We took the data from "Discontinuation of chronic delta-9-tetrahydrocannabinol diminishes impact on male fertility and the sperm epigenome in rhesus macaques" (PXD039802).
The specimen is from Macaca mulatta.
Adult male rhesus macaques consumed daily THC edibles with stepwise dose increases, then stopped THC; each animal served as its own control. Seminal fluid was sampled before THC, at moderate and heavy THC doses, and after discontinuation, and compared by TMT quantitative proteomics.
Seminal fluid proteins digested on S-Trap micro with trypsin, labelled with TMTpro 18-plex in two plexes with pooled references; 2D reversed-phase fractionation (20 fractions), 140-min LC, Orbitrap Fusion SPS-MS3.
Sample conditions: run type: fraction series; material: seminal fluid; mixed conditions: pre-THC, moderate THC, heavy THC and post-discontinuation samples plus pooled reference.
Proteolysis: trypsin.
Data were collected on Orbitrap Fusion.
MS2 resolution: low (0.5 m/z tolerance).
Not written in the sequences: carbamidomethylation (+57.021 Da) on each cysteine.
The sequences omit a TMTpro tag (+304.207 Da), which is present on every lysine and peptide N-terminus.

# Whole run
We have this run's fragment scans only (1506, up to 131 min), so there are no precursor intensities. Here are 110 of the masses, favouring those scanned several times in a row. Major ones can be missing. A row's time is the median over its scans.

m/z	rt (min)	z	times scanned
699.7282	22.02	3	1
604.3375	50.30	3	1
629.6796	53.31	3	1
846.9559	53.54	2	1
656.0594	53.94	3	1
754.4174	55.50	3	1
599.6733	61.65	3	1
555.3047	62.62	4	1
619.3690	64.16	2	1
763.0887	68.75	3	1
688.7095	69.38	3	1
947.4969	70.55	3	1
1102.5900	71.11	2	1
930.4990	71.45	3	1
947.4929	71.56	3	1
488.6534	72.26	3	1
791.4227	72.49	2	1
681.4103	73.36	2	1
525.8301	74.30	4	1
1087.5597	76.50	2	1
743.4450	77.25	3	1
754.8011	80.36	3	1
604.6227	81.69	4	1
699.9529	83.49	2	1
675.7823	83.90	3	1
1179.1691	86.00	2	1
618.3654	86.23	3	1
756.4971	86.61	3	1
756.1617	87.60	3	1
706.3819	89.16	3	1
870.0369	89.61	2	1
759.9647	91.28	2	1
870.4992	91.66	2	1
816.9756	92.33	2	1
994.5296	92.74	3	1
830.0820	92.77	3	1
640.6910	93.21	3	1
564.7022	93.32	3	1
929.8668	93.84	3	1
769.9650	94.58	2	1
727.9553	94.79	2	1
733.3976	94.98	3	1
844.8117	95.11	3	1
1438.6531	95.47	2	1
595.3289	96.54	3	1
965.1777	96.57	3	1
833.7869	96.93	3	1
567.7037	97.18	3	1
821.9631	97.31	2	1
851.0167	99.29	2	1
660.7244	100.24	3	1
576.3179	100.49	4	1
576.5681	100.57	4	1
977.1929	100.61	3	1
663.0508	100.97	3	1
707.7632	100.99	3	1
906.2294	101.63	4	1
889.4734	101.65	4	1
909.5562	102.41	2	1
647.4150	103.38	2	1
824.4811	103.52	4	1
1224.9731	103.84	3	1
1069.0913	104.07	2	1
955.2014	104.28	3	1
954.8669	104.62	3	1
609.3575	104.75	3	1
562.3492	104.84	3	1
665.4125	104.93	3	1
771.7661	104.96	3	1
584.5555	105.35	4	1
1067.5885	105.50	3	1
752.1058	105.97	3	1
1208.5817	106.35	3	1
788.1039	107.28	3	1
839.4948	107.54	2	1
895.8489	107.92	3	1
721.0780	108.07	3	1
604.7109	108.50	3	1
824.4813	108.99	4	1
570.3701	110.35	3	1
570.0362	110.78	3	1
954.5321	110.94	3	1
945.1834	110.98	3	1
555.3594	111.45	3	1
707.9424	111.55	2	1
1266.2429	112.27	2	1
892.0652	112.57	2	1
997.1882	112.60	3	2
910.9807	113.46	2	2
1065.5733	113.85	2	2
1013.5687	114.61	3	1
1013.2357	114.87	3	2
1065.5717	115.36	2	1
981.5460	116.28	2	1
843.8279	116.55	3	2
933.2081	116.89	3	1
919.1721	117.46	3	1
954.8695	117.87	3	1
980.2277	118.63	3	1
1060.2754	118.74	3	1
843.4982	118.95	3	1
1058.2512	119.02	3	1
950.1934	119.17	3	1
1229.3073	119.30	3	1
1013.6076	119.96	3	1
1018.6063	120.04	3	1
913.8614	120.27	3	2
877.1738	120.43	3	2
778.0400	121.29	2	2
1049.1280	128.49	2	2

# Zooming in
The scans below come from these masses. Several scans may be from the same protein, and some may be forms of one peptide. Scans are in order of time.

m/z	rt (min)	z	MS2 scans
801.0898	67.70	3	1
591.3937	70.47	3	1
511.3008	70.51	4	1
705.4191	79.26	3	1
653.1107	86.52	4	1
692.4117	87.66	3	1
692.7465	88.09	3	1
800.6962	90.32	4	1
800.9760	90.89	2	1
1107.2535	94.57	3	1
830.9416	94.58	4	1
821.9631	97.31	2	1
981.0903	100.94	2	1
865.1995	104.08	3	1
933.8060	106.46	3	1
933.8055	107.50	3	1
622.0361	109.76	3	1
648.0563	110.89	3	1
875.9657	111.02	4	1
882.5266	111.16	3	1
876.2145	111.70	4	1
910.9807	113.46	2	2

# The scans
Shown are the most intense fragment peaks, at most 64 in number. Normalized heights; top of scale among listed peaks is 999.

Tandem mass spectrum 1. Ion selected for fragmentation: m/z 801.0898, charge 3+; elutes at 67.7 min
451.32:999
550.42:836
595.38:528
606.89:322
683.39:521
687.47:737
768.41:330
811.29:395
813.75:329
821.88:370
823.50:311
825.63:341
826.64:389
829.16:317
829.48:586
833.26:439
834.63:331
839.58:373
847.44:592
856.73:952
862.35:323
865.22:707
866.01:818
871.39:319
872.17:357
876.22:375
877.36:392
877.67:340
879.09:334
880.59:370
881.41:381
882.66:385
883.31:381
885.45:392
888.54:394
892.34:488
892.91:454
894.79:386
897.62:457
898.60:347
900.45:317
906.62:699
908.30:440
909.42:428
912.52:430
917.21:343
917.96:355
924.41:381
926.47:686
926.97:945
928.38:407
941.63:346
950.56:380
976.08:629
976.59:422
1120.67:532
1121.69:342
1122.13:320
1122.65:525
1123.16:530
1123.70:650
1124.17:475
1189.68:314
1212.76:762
Assigned peaks: nothing assigned
What it could be: none found

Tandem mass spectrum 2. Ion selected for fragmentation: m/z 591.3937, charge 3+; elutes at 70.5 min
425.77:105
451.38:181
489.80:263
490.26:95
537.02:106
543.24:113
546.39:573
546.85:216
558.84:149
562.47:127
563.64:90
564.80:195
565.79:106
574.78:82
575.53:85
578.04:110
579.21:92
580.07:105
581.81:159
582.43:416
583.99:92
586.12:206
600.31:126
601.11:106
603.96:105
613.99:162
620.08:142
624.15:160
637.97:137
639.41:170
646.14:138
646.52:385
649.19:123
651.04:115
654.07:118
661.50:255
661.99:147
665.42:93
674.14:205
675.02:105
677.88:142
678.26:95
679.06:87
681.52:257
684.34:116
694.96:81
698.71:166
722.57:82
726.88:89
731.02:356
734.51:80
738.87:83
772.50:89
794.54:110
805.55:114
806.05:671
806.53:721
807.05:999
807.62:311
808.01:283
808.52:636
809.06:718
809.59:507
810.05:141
Assigned peaks:
451.38	y(1) +K
582.43	y(2) +M
681.52	y(3) +V
794.54	y(4) +L
546.39	b(4)(2+)
661.50	b(6)(2+) +VM
What it could be:
#1 KIQLVMK, probability 0.90
Source protein: Heat shock 70 kDa protein 4L (HSPA4L, A0A1D5R641)

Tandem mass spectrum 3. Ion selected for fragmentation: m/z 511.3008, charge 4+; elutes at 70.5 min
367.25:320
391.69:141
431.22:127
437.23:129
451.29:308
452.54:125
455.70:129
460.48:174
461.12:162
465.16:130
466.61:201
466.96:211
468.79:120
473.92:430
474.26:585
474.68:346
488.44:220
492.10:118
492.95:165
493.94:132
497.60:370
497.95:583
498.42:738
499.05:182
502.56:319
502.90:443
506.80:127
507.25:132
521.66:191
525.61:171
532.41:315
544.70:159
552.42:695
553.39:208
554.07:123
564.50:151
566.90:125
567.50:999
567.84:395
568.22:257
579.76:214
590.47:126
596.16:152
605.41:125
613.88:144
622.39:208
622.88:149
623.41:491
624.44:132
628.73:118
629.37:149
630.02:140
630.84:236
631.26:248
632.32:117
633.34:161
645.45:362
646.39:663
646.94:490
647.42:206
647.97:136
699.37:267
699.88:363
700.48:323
Assigned peaks:
451.29	y(1) +K
552.42	y(2) +T
623.41	y(3) +A
566.90	y(7)(2+)
630.84	y(8)(2+) +Q
699.88	y(9)(2+) +H
532.41	b(2) +NL
645.45	b(3) +I
646.39	b(8)(2+)
605.41	y(3)-H2O
553.39	y(2)+i
624.44	y(3)+i
What it could be:
#1 NLIHQMLHQATK, probability 0.98
Source protein: Testis-specific serine/threonine-protein kinase 4 (EGK_18056, A0A8J8XDM6)

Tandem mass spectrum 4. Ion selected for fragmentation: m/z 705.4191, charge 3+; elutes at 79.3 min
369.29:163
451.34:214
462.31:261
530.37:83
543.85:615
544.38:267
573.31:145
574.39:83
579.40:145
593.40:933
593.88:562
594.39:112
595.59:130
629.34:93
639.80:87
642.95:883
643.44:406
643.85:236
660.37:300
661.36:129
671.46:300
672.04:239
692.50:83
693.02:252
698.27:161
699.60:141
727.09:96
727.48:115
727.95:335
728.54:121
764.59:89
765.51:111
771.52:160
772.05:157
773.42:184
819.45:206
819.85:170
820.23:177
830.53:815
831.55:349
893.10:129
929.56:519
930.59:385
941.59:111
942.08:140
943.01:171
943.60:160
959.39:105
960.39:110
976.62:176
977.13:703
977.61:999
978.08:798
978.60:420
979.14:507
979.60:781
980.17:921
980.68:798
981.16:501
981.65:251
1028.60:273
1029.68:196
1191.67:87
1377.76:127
Assigned peaks:
573.31	y(6)
660.37	y(7) +S
773.42	y(8) +L
830.53	y(9) +G
929.56	y(10) +V
1028.60	y(11) +V
1191.67	y(12) +Y
1377.76	y(13) +W
369.29	b(1)(2+) +K
462.31	b(2)(2+) +W
543.85	b(3)(2+) +Y
593.40	b(4)(2+) +V
642.95	b(5)(2+) +V
671.46	b(6)(2+) +G
727.95	b(7)(2+) +L
771.52	b(8)(2+) +S
942.08	b(12)(2+)
699.60	precursor-H2O(3+)
661.36	y(7)+i
831.55	y(9)+i
930.59	y(10)+i
1029.68	y(11)+i
What it could be:
#1 KWYVVGLSGNAVGR, probability 0.99
Source protein: Lipocalin 2 (LCN2, H9H4D4)

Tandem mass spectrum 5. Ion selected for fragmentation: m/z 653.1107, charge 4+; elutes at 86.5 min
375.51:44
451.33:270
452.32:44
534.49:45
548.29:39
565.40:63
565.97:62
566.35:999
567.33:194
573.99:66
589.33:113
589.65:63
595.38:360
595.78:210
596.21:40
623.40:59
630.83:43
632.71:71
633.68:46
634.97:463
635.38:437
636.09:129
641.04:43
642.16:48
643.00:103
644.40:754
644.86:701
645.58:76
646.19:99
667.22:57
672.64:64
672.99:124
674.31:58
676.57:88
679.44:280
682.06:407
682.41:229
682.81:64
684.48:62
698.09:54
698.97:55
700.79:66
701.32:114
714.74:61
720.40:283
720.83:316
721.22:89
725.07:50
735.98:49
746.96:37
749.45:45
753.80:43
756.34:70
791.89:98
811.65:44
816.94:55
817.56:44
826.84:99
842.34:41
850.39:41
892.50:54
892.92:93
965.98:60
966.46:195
Assigned peaks:
451.33	y(1) +K
566.35	y(2) +D
679.44	y(3) +L
698.97	b(9)(2+)
892.92	b(12)(2+) +WSN
595.38	b(12)(3+)
966.46	b(13)(2+) +F
644.40	b(13)(3+)
682.06	b(14)(3+) +L
720.40	b(15)(3+) +D
791.89	b(10)(2+) or y(10)-H2O(2+)
452.32	y(1)+i
567.33	y(2)+i
What it could be:
#1 YQATQLHLHWSNFLDK, probability 0.99
Source protein: Carbonic anhydrase (CA4, F6PNY6)

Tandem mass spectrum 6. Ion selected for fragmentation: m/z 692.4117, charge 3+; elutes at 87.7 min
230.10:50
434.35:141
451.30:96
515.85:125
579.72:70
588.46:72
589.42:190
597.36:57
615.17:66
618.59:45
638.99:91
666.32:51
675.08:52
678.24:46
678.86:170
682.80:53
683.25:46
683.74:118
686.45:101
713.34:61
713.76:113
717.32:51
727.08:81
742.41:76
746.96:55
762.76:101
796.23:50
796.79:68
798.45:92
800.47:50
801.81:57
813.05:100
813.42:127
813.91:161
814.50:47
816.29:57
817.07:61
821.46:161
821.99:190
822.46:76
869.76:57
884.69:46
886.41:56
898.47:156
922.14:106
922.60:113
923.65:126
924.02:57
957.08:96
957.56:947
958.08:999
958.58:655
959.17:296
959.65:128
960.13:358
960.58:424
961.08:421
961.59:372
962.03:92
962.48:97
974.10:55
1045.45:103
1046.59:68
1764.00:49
Assigned peaks:
451.30	y(1) +K
515.85	y(3)(2+) +FK
589.42	y(4)(2+) +F
638.99	y(5)(2+) +V
821.46	y(8)(2+) +YAM
434.35	b(1) +E
597.36	b(2) +Y
898.47	b(5) +AMV
1045.45	b(6) +F
813.42	b(8)(2+) +FK
686.45	precursor-H2O(3+)
1046.59	b(6)+i
What it could be:
#1 EYAMVFFKK, probability 0.85
Source protein: Lipocalin 2 (LCN2, H9H4D4)

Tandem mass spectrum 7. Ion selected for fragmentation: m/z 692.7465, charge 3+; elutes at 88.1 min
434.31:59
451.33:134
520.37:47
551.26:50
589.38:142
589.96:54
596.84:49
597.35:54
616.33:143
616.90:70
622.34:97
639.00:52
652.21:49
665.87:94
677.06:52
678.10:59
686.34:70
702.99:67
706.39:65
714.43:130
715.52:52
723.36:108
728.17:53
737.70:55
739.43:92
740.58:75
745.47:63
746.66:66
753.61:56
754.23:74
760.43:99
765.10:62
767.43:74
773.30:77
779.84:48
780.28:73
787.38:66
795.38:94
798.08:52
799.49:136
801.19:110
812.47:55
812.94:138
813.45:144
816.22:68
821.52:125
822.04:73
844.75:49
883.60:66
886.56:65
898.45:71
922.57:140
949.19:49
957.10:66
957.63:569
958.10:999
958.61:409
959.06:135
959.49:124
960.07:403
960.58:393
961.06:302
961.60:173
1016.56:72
Assigned peaks:
451.33	y(1) +K
883.60	y(2) +K
589.38	y(4)(2+) +FF
639.00	y(5)(2+) +V
821.52	y(8)(2+) +YAM
597.35	b(2) +EY
799.49	b(4) +AM
898.45	b(5) +V
812.94	b(8)(2+) +FFK
What it could be:
#1 EYAMVFFKK isolated at M+1, probability 0.80
Source protein: Lipocalin 2 (LCN2, H9H4D4), if the peptide is right

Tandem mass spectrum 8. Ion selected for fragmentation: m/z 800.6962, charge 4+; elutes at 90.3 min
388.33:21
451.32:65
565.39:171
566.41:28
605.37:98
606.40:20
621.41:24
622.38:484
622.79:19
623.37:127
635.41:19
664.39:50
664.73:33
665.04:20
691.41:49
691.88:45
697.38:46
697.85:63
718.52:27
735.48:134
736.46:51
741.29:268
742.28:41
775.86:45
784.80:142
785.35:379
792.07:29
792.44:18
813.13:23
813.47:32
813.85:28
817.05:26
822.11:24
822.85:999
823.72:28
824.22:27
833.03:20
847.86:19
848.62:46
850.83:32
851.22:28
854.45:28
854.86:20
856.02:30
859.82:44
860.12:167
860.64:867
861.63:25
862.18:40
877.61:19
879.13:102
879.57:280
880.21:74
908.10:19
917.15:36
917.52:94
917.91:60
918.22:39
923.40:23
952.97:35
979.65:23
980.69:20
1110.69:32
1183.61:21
Assigned peaks:
451.32	y(1) +K
565.39	y(2) +N
622.38	y(3) +G
735.48	y(4) +L
979.65	y(6) +ML
1110.69	y(7) +M
860.64	y(13)(2+)
784.80	b(15)(3+)
822.85	b(16)(3+) +L
879.57	b(18)(3+) +LG
917.52	b(19)(3+) +N
605.37	y(3)-NH3 or y(8)(2+)
741.29	b(14)(3+) or b(7)(2+)
566.41	y(2)+i
736.46	y(4)+i
What it could be:
#1 KQTWTVQNN[Deamidated]GHSVMMLLGNK, probability 0.45
#2 KQTWTVQ[Deamidated]NNGHSVMMLLGNK, probability 0.20
#3 KQ[Deamidated]TWTVQNNGHSVMMLLGNK, probability 0.15
#4 KQTWTVQN[Deamidated]NGHSVMMLLGNK, probability 0.05
Same sequence; the site is what is uncertain.
Source protein: Carbonic anhydrase (CA4, F6PNY6)

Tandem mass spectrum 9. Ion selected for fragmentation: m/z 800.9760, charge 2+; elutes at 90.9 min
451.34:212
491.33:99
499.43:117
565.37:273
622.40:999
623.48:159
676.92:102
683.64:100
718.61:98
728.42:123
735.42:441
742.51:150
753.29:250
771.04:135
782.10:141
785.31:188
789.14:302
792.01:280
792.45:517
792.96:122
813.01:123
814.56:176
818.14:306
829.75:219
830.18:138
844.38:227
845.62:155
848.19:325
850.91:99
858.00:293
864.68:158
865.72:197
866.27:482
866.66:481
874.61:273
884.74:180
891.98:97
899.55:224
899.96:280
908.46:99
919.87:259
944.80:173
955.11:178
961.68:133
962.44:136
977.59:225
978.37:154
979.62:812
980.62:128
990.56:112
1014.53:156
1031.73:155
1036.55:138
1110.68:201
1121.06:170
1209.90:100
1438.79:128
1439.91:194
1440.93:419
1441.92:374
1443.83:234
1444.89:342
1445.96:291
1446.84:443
Assigned peaks:
451.34	y(1) +K
565.37	y(2) +N
735.42	y(4) +LG
979.62	y(6) +ML
1110.68	y(7) +M
491.33	b(2) +SV
753.29	b(4) +MM
1036.55	b(7) +LLG
622.40	y(3) or b(3)
792.45	precursor-H2O(2+)
980.62	y(6)+i
What it could be:
#1 SVMMLLGNK, probability 0.99
Source protein: Carbonic anhydrase (CA4, F6PNY6)

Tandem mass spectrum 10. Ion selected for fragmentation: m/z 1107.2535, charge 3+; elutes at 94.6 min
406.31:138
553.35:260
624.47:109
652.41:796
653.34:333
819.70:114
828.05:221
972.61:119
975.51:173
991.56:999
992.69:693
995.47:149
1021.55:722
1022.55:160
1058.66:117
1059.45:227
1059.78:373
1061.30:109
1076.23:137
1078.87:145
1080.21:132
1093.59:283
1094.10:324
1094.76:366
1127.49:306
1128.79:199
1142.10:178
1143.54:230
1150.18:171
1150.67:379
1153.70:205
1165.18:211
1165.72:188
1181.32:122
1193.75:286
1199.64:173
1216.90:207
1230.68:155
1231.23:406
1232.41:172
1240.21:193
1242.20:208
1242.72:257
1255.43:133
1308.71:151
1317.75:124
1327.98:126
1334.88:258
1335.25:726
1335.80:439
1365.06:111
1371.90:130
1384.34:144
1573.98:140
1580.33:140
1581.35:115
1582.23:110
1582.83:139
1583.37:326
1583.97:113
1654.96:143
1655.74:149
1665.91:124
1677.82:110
Assigned peaks:
991.56	y(9)
1242.72	y(11) +NH
1654.96	y(15)
828.05	y(15)(2+)
1150.18	y(21)(2+)
1334.88	y(25)(2+)
406.31	b(1) +T
553.35	b(2) +F
652.41	b(3) +V
1021.55	b(7)
1665.91	b(13)
975.51	b(16)(2+) +GNI
1165.18	b(19)(2+) +QNH
1242.20	b(21)(2+) +PG
624.47	a(3)
653.34	b(3)+i
992.69	y(9)+i
1022.55	b(7)+i
What it could be:
#1 TFVPGSQPGEFTLGNIQNHPGLTSYVVR, probability 0.90
Source protein: Lipocalin 2 (LCN2, H9H4D4)

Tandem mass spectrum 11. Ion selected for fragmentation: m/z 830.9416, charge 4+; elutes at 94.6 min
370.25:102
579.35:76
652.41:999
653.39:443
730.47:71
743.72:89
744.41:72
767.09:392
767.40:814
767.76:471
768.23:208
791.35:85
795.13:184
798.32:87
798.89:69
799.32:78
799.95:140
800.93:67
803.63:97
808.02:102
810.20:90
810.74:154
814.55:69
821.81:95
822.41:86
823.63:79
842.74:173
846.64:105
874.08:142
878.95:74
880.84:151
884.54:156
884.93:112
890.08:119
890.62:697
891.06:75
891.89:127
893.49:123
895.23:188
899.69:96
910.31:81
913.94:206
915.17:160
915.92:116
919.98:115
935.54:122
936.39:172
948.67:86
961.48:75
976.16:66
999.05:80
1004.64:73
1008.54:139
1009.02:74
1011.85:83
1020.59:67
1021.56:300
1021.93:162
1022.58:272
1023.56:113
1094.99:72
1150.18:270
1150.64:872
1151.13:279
Assigned peaks: nothing assigned
What it could be: no reliable match

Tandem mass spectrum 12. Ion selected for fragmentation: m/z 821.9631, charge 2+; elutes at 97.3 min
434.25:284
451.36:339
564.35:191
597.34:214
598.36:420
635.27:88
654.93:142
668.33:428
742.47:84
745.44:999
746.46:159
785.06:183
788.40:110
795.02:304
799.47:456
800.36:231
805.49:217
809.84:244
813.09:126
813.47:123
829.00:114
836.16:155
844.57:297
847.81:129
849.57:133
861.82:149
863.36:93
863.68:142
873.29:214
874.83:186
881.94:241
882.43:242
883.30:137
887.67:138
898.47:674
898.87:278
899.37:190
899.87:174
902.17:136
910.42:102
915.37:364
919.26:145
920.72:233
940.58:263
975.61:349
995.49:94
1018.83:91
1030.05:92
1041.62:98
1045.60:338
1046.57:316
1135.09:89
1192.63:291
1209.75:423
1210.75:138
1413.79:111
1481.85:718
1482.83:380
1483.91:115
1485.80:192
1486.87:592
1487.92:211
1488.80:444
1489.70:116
Relative to scan 6, the neutral mass is about 432.30 Da lighter. The peaks in common include scan 6's b(1), b(2), b(5), b(6) and y(1).
Assigned peaks:
451.36	y(1) +K
598.36	y(2) +F
745.44	y(3) +F
844.57	y(4) +V
975.61	y(5) +M
1209.75	y(7) +YA
434.25	b(1) +E
597.34	b(2) +Y
668.33	b(3) +A
799.47	b(4) +M
898.47	b(5) +V
1045.60	b(6) +F
1192.63	b(7) +F
813.09	precursor-H2O(2+)
746.46	y(3)+i
800.36	b(4)+i
1210.75	y(7)+i
What it could be:
#1 EYAMVFFK, probability 0.99
Source protein: Lipocalin 2 (LCN2, H9H4D4)

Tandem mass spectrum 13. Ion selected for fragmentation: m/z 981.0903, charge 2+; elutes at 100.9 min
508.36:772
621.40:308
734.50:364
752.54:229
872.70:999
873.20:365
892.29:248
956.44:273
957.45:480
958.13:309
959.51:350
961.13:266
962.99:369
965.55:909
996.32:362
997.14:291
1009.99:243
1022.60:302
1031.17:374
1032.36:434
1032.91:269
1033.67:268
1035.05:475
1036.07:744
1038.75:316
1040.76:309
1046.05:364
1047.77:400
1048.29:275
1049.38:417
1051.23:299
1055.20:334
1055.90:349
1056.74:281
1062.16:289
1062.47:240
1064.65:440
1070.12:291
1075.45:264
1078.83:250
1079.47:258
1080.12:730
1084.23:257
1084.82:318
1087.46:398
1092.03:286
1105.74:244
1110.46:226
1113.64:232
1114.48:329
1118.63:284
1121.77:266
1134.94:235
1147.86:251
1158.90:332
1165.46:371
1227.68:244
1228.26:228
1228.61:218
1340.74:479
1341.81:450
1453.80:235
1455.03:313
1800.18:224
Assigned peaks:
508.36	y(2) +GK
621.40	y(3) +I
734.50	y(4) +L
752.54	b(4)
1114.48	b(7) +AYQ
1227.68	b(8) +I
1340.74	b(9) +L
1453.80	b(10) +I
1121.77	y(7)-NH3
1341.81	b(9)+i
What it could be:
#1 ATFQAYQILIGK, probability 0.90
Source protein: Annexin (ANXA13, A0A5F7ZE55)

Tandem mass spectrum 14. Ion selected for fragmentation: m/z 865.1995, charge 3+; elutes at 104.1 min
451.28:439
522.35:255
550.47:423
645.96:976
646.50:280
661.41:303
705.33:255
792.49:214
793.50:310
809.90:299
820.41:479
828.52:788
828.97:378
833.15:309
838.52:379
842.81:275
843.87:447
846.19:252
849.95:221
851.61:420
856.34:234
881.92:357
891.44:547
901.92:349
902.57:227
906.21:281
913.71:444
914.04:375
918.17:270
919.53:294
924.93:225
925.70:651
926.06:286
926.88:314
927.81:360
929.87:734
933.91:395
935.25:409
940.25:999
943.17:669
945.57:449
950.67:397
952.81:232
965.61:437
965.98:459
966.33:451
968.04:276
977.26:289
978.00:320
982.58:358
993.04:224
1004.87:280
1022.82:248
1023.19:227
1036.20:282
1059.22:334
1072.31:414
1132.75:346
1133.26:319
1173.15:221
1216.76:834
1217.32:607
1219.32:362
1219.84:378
Assigned peaks:
451.28	y(1) +K
550.47	y(2) +V
982.58	y(11)(2+)
645.96	b(6)(2+)
828.52	b(9)(2+) +YSD
901.92	b(10)(2+) +F
965.98	b(11)(2+) +Q
1022.82	b(12)(2+) +I
1072.31	b(13)(2+) +V
What it could be:
#1 VILKLDYSDFQIVK, probability 0.99
Source protein: acylphosphatase (LOC697471, F7DGK4)

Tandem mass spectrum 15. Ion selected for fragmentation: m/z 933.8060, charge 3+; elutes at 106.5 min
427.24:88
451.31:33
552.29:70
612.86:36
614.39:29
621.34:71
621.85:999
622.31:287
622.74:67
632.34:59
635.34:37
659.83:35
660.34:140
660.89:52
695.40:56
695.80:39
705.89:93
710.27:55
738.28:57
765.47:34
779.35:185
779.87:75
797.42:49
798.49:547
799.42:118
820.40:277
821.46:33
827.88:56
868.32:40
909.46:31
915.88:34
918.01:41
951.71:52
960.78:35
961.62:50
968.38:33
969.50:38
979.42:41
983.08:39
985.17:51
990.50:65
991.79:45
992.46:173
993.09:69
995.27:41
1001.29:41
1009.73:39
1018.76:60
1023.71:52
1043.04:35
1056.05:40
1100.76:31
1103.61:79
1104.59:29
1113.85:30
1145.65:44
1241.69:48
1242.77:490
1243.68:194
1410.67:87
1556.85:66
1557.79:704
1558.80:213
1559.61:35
Assigned peaks:
451.31	y(1) +K
614.39	y(2) +Y
798.49	y(4) +PS
961.62	y(5) +Y
1145.65	y(7) +PS
1242.77	y(8) +P
621.85	y(8)(2+)
695.40	y(9)(2+) +F
990.50	y(13)(2+)
635.34	b(3) +AQM
820.40	b(5) +GQ
1103.61	b(7) +PW
1410.67	b(9) +CF
705.89	b(9)(2+)
1557.79	b(10) +F
779.35	b(10)(2+)
827.88	b(11)(2+) +P
992.46	b(14)-H2O(2+)
799.42	y(4)+i
821.46	b(5)+i
1104.59	b(7)+i
1243.68	y(8)+i
1558.80	b(10)+i
What it could be:
#1 AQMGQPWCFFPPSYPSYK, probability 0.99
Source protein: Lysosomal alpha-glucosidase (GAA, F7AD90)

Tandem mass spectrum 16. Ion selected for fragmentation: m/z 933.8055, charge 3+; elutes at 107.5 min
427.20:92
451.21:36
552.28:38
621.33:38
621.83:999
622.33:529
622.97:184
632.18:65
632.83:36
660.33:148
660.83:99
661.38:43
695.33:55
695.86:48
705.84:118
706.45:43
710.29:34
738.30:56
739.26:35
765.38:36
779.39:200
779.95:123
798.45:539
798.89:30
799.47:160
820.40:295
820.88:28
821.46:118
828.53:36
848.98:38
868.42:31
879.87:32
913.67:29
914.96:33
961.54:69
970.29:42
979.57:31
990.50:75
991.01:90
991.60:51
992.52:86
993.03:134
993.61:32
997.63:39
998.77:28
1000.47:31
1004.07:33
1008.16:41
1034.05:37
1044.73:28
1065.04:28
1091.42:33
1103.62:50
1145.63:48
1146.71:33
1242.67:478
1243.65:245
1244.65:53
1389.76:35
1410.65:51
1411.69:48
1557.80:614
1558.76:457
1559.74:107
The same precursor as scan 15. The peaks in common include that scan's y(1), y(4), y(5), y(7), y(8), y(8)(2+), y(9)(2+) and y(13)(2+).
Assigned peaks:
451.21	y(1) +K
798.45	y(4) +PSY
961.54	y(5) +Y
1145.63	y(7) +PS
1242.67	y(8) +P
621.83	y(8)(2+)
1389.76	y(9) +F
695.33	y(9)(2+)
848.98	y(11)(2+) +CF
990.50	y(13)(2+) +PW
820.40	b(5)
1103.62	b(7) +PW
1410.65	b(9) +CF
705.84	b(9)(2+)
1557.80	b(10) +F
779.39	b(10)(2+)
992.52	b(14)-H2O(2+)
1146.71	y(7)+i
1243.65	y(8)+i
1411.69	b(9)+i
1558.76	b(10)+i
What it could be:
#1 AQMGQPWCFFPPSYPSYK, probability 0.90
Source protein: Lysosomal alpha-glucosidase (GAA, F7AD90)

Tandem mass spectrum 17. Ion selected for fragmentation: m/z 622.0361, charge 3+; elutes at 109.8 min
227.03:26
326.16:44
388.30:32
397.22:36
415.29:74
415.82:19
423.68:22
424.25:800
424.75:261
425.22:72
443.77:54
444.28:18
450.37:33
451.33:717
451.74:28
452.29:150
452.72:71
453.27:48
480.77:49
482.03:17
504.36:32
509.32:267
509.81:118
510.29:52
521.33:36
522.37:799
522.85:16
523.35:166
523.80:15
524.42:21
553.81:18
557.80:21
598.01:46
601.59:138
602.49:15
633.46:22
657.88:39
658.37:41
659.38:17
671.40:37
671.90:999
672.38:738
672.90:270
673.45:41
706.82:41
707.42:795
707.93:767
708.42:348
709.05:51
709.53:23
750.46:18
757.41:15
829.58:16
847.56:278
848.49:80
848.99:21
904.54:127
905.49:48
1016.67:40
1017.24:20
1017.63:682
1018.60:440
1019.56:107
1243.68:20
Assigned peaks:
451.33	y(1) +K
522.37	y(2) +A
750.46	y(4) +EV
847.56	y(5) +P
424.75	y(5)(2+)
480.77	y(6)(2+) +L
633.46	y(9)(2+) +GTF
757.41	b(4)
904.54	b(5) +F
452.72	b(5)(2+)
1017.63	b(6) +L
509.32	b(6)(2+)
557.80	b(7)(2+) +P
1243.68	b(8) +E
671.90	b(9)(2+) +V
504.36	y(2)-H2O
415.29	y(5)-H2O(2+)
443.77	b(5)-H2O(2+)
848.49	y(5)+i
905.49	b(5)+i
1018.60	b(6)+i
What it could be:
#1 FFGTFLPEVAK, probability 0.99
Source protein: Bactericidal permeability-increasing protein (BPI, F6TIW3)

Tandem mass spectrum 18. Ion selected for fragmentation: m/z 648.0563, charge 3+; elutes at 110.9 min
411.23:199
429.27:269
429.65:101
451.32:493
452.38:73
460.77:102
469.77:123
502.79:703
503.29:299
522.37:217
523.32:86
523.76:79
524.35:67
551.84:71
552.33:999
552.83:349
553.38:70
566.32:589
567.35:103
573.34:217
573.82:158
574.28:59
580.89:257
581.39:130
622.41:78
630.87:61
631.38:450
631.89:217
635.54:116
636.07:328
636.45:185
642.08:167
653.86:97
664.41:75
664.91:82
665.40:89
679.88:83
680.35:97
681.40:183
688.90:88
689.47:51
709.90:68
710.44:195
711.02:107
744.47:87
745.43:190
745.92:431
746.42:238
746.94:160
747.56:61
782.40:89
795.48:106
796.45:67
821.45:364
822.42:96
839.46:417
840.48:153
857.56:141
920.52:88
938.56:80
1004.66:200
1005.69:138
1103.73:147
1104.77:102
Assigned peaks:
451.32	y(1) +K
566.32	y(2) +D
681.40	y(3) +D
782.40	y(4) +T
839.46	y(5) +G
938.56	y(6) +V
469.77	y(6)(2+)
744.47	b(4)
857.56	b(5) +L
1004.66	b(6) +F
502.79	b(6)(2+)
1103.73	b(7) +V
552.33	b(7)(2+)
580.89	b(8)(2+) +G
631.38	b(9)(2+) +T
688.90	b(10)(2+) +D
746.42	b(11)(2+) +D
664.41	y(3)-NH3
821.45	y(5)-H2O
622.41	b(9)-H2O(2+)
679.88	b(10)-H2O(2+)
642.08	precursor-H2O(3+)
452.38	y(1)+i
567.35	y(2)+i
840.48	y(5)+i
1005.69	b(6)+i
1104.77	b(7)+i
What it could be:
#1 VLINLFVGTDDK, probability 0.99
Source protein: Neprilysin (MME, F7H3Y6)

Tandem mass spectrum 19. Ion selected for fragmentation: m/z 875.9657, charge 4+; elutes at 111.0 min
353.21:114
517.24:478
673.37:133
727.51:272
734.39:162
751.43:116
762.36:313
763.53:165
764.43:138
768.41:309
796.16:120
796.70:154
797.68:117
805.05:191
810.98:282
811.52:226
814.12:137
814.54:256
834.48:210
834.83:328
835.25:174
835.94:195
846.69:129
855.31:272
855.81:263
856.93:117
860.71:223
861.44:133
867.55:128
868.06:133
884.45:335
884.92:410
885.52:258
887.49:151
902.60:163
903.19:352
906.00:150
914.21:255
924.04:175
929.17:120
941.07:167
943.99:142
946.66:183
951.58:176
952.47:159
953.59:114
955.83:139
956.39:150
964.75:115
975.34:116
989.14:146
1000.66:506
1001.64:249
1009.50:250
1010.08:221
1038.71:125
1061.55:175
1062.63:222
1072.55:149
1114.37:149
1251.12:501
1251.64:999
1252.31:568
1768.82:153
Assigned peaks:
762.36	y(7)
1061.55	y(9) +WI
884.92	y(15)(2+)
941.07	y(16)(2+) +L
1009.50	y(17)(2+) +H
1251.12	y(22)(2+)
834.83	y(22)(3+)
517.24	b(2) +VL
727.51	b(4) +PI
887.49	b(5) +C
1000.66	b(6) +L
810.98	b(12)(2+)
867.55	b(13)(2+) +L
964.75	b(15)(2+) +PP
763.53	y(7)+i
1001.64	b(6)+i
What it could be:
#1 VLPICLPDASIHLPPNTHCWISGWGSIR, probability 0.90
Source protein: Serine protease 22 (PRSS22, A0A1D5R5A4)

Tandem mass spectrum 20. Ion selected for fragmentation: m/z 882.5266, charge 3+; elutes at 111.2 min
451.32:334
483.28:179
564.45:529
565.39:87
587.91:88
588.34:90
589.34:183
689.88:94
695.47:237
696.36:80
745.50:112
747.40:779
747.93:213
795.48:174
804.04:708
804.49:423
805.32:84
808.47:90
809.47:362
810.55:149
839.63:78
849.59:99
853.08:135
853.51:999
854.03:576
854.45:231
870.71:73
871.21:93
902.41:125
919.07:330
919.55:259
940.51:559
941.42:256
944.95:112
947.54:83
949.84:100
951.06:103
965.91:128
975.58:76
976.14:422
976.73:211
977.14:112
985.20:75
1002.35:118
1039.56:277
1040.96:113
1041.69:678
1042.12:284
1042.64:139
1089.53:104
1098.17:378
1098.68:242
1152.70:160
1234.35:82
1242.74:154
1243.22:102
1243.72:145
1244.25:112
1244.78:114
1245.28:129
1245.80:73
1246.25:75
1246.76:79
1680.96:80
Assigned peaks:
451.32	y(1) +K
564.45	y(2) +L
695.47	y(3) +M
809.47	y(4) +N
940.51	y(5) +M
1039.56	y(6) +V
1152.70	y(7) +L
1680.96	y(12)
483.28	b(3)(2+) +KLD
589.34	b(5)(2+) +VL
689.88	b(7)(2+) +SN
747.40	b(8)(2+) +D
804.04	b(9)(2+) +L
853.51	b(10)(2+) +V
919.07	b(11)(2+) +M
976.14	b(12)(2+) +N
1041.69	b(13)(2+) +M
1098.17	b(14)(2+) +L
947.54	b(3)-H2O
1246.76	b(6)-H2O
795.48	b(9)-NH3(2+) or b(9)-H2O(2+)
565.39	y(2)+i
696.36	y(3)+i
810.55	y(4)+i
941.42	y(5)+i
What it could be:
#1 KLDVLSNDLVMNMLK, probability 0.99
Source protein: Fructose-1,6-bisphosphatase 1 (FBP1, F6YGC3)

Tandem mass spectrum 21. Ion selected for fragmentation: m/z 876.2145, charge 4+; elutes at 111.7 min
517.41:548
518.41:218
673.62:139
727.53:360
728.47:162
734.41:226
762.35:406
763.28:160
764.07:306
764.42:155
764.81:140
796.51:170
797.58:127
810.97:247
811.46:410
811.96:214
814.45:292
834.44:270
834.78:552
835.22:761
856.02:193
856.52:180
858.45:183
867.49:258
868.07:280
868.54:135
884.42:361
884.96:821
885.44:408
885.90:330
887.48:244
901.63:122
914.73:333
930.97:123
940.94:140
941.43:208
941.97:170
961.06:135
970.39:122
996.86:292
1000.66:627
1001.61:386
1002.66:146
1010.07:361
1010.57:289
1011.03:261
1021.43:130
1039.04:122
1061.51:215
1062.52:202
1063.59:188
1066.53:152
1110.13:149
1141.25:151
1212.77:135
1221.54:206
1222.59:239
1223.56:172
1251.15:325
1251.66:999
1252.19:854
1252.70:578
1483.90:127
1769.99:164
Assigned peaks:
762.35	y(7)
1061.51	y(9) +WI
1221.54	y(10) +C
884.96	y(15)(2+)
941.43	y(16)(2+) +L
1010.07	y(17)(2+) +H
1066.53	y(18)(2+) +I
764.07	y(20)(3+) +AS
1251.66	y(22)(2+) +PD
835.22	y(22)(3+)
517.41	b(2) +VL
727.53	b(4) +PI
887.48	b(5) +C
1000.66	b(6) +L
1212.77	b(8) +PD
1483.90	b(11) +ASI
811.46	b(12)(2+) +H
867.49	b(13)(2+) +L
1141.25	b(18)(2+)
1110.13	y(19)(2+) or b(27)(3+)
518.41	b(2)+i
728.47	b(4)+i
763.28	y(7)+i
1001.61	b(6)+i
What it could be:
#1 VLPICLPDASIHLPPN[Deamidated]THCWISGWGSIR, probability 0.40
#2 VLPICLPDASIHLPPNTHCWISGWGSIR isolated at M+1, probability 0.40
A deamidated peptide is hard to tell from a heavier isotope of the unmodified one.
Source protein: Serine protease 22 (PRSS22, A0A1D5R5A4), if the peptide is right

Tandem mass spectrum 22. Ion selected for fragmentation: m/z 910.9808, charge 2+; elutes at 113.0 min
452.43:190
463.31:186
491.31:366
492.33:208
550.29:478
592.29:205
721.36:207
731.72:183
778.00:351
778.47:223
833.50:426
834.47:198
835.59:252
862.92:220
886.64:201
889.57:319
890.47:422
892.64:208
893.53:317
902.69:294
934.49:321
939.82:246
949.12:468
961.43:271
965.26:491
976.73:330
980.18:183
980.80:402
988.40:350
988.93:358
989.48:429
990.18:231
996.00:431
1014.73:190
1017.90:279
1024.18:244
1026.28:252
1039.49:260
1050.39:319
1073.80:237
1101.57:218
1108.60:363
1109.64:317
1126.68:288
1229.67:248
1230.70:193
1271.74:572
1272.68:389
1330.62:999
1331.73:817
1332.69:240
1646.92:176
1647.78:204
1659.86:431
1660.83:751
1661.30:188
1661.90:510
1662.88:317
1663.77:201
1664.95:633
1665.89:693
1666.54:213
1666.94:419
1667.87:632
Assigned peaks:
550.29	y(4)
988.40	y(8)
1101.57	y(9) +L
1229.67	y(10) +Q
1330.62	y(11) +T
491.31	b(1) +W
592.29	b(2) +T
833.50	b(4) +QL
890.47	b(5) +G
961.43	b(6) +A
1108.60	b(7) +F
1271.74	b(8) +Y
1646.92	b(11) +PFM
463.31	a(1)
834.47	b(4)+i
1109.64	b(7)+i
1230.70	y(10)+i
1272.68	b(8)+i
1331.73	y(11)+i
1647.78	b(11)+i
What it could be:
#1 WTQLGAFYPFMR, probability 0.99
Source protein: Lysosomal alpha-glucosidase (GAA, F7AD90)

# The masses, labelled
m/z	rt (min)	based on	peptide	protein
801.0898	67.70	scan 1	unknown	-
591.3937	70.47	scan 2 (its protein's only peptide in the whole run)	KIQLVMK	HSPA4L (rests on one peptide)
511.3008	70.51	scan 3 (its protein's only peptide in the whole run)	NLIHQMLHQATK	Testis-specific serine/threonine-protein kinase 4 (A0A8J8XDM6) (rests on one peptide)
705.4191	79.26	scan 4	KWYVVGLSGNAVGR	LCN2
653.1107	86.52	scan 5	YQATQLHLHWSNFLDK	CA4
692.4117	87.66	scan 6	EYAMVFFKK	LCN2
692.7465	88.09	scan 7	EYAMVFFKK isolated at M+1 (uncertain)	LCN2, if the peptide is right
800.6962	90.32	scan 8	KQTWTVQNN[Deamidated]GHSVMMLLGNK (site uncertain)	CA4
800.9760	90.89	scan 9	SVMMLLGNK	CA4
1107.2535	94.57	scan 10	TFVPGSQPGEFTLGNIQNHPGLTSYVVR	LCN2
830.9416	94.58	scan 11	unknown	-
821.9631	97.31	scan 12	EYAMVFFK	LCN2
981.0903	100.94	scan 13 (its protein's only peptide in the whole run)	ATFQAYQILIGK	ANXA13 (rests on one peptide)
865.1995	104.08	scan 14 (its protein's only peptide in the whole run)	VILKLDYSDFQIVK	acylphosphatase (F7DGK4) (rests on one peptide)
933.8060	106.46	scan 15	AQMGQPWCFFPPSYPSYK	GAA
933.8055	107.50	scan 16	AQMGQPWCFFPPSYPSYK	GAA
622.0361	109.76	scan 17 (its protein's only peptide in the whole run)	FFGTFLPEVAK	BPI (rests on one peptide)
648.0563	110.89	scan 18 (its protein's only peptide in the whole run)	VLINLFVGTDDK	MME (rests on one peptide)
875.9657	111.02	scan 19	VLPICLPDASIHLPPNTHCWISGWGSIR	PRSS22
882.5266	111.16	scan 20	KLDVLSNDLVMNMLK	FBP1
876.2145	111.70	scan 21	VLPICLPDASIHLPPN[Deamidated]THCWISGWGSIR (only a guess)	PRSS22, if the peptide is right
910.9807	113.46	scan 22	WTQLGAFYPFMR	GAA

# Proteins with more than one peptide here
- Scans 4, 6, 10 and 12: 4 peptides of Lipocalin 2 (LCN2, H9H4D4). These scans cover residues 89-102, 141-168 and 176-184 of its 237 residues. Scan 7 may belong here too.
- Scans 5, 8 and 9: 3 peptides of Carbonic anhydrase (CA4, F6PNY6). These scans cover residues 186-205 and 217-232 of its 471 residues.
- Scans 15, 16 and 22: 2 peptides of Lysosomal alpha-glucosidase (GAA, F7AD90). These scans cover residues 120-137 and 661-672 of its 952 residues.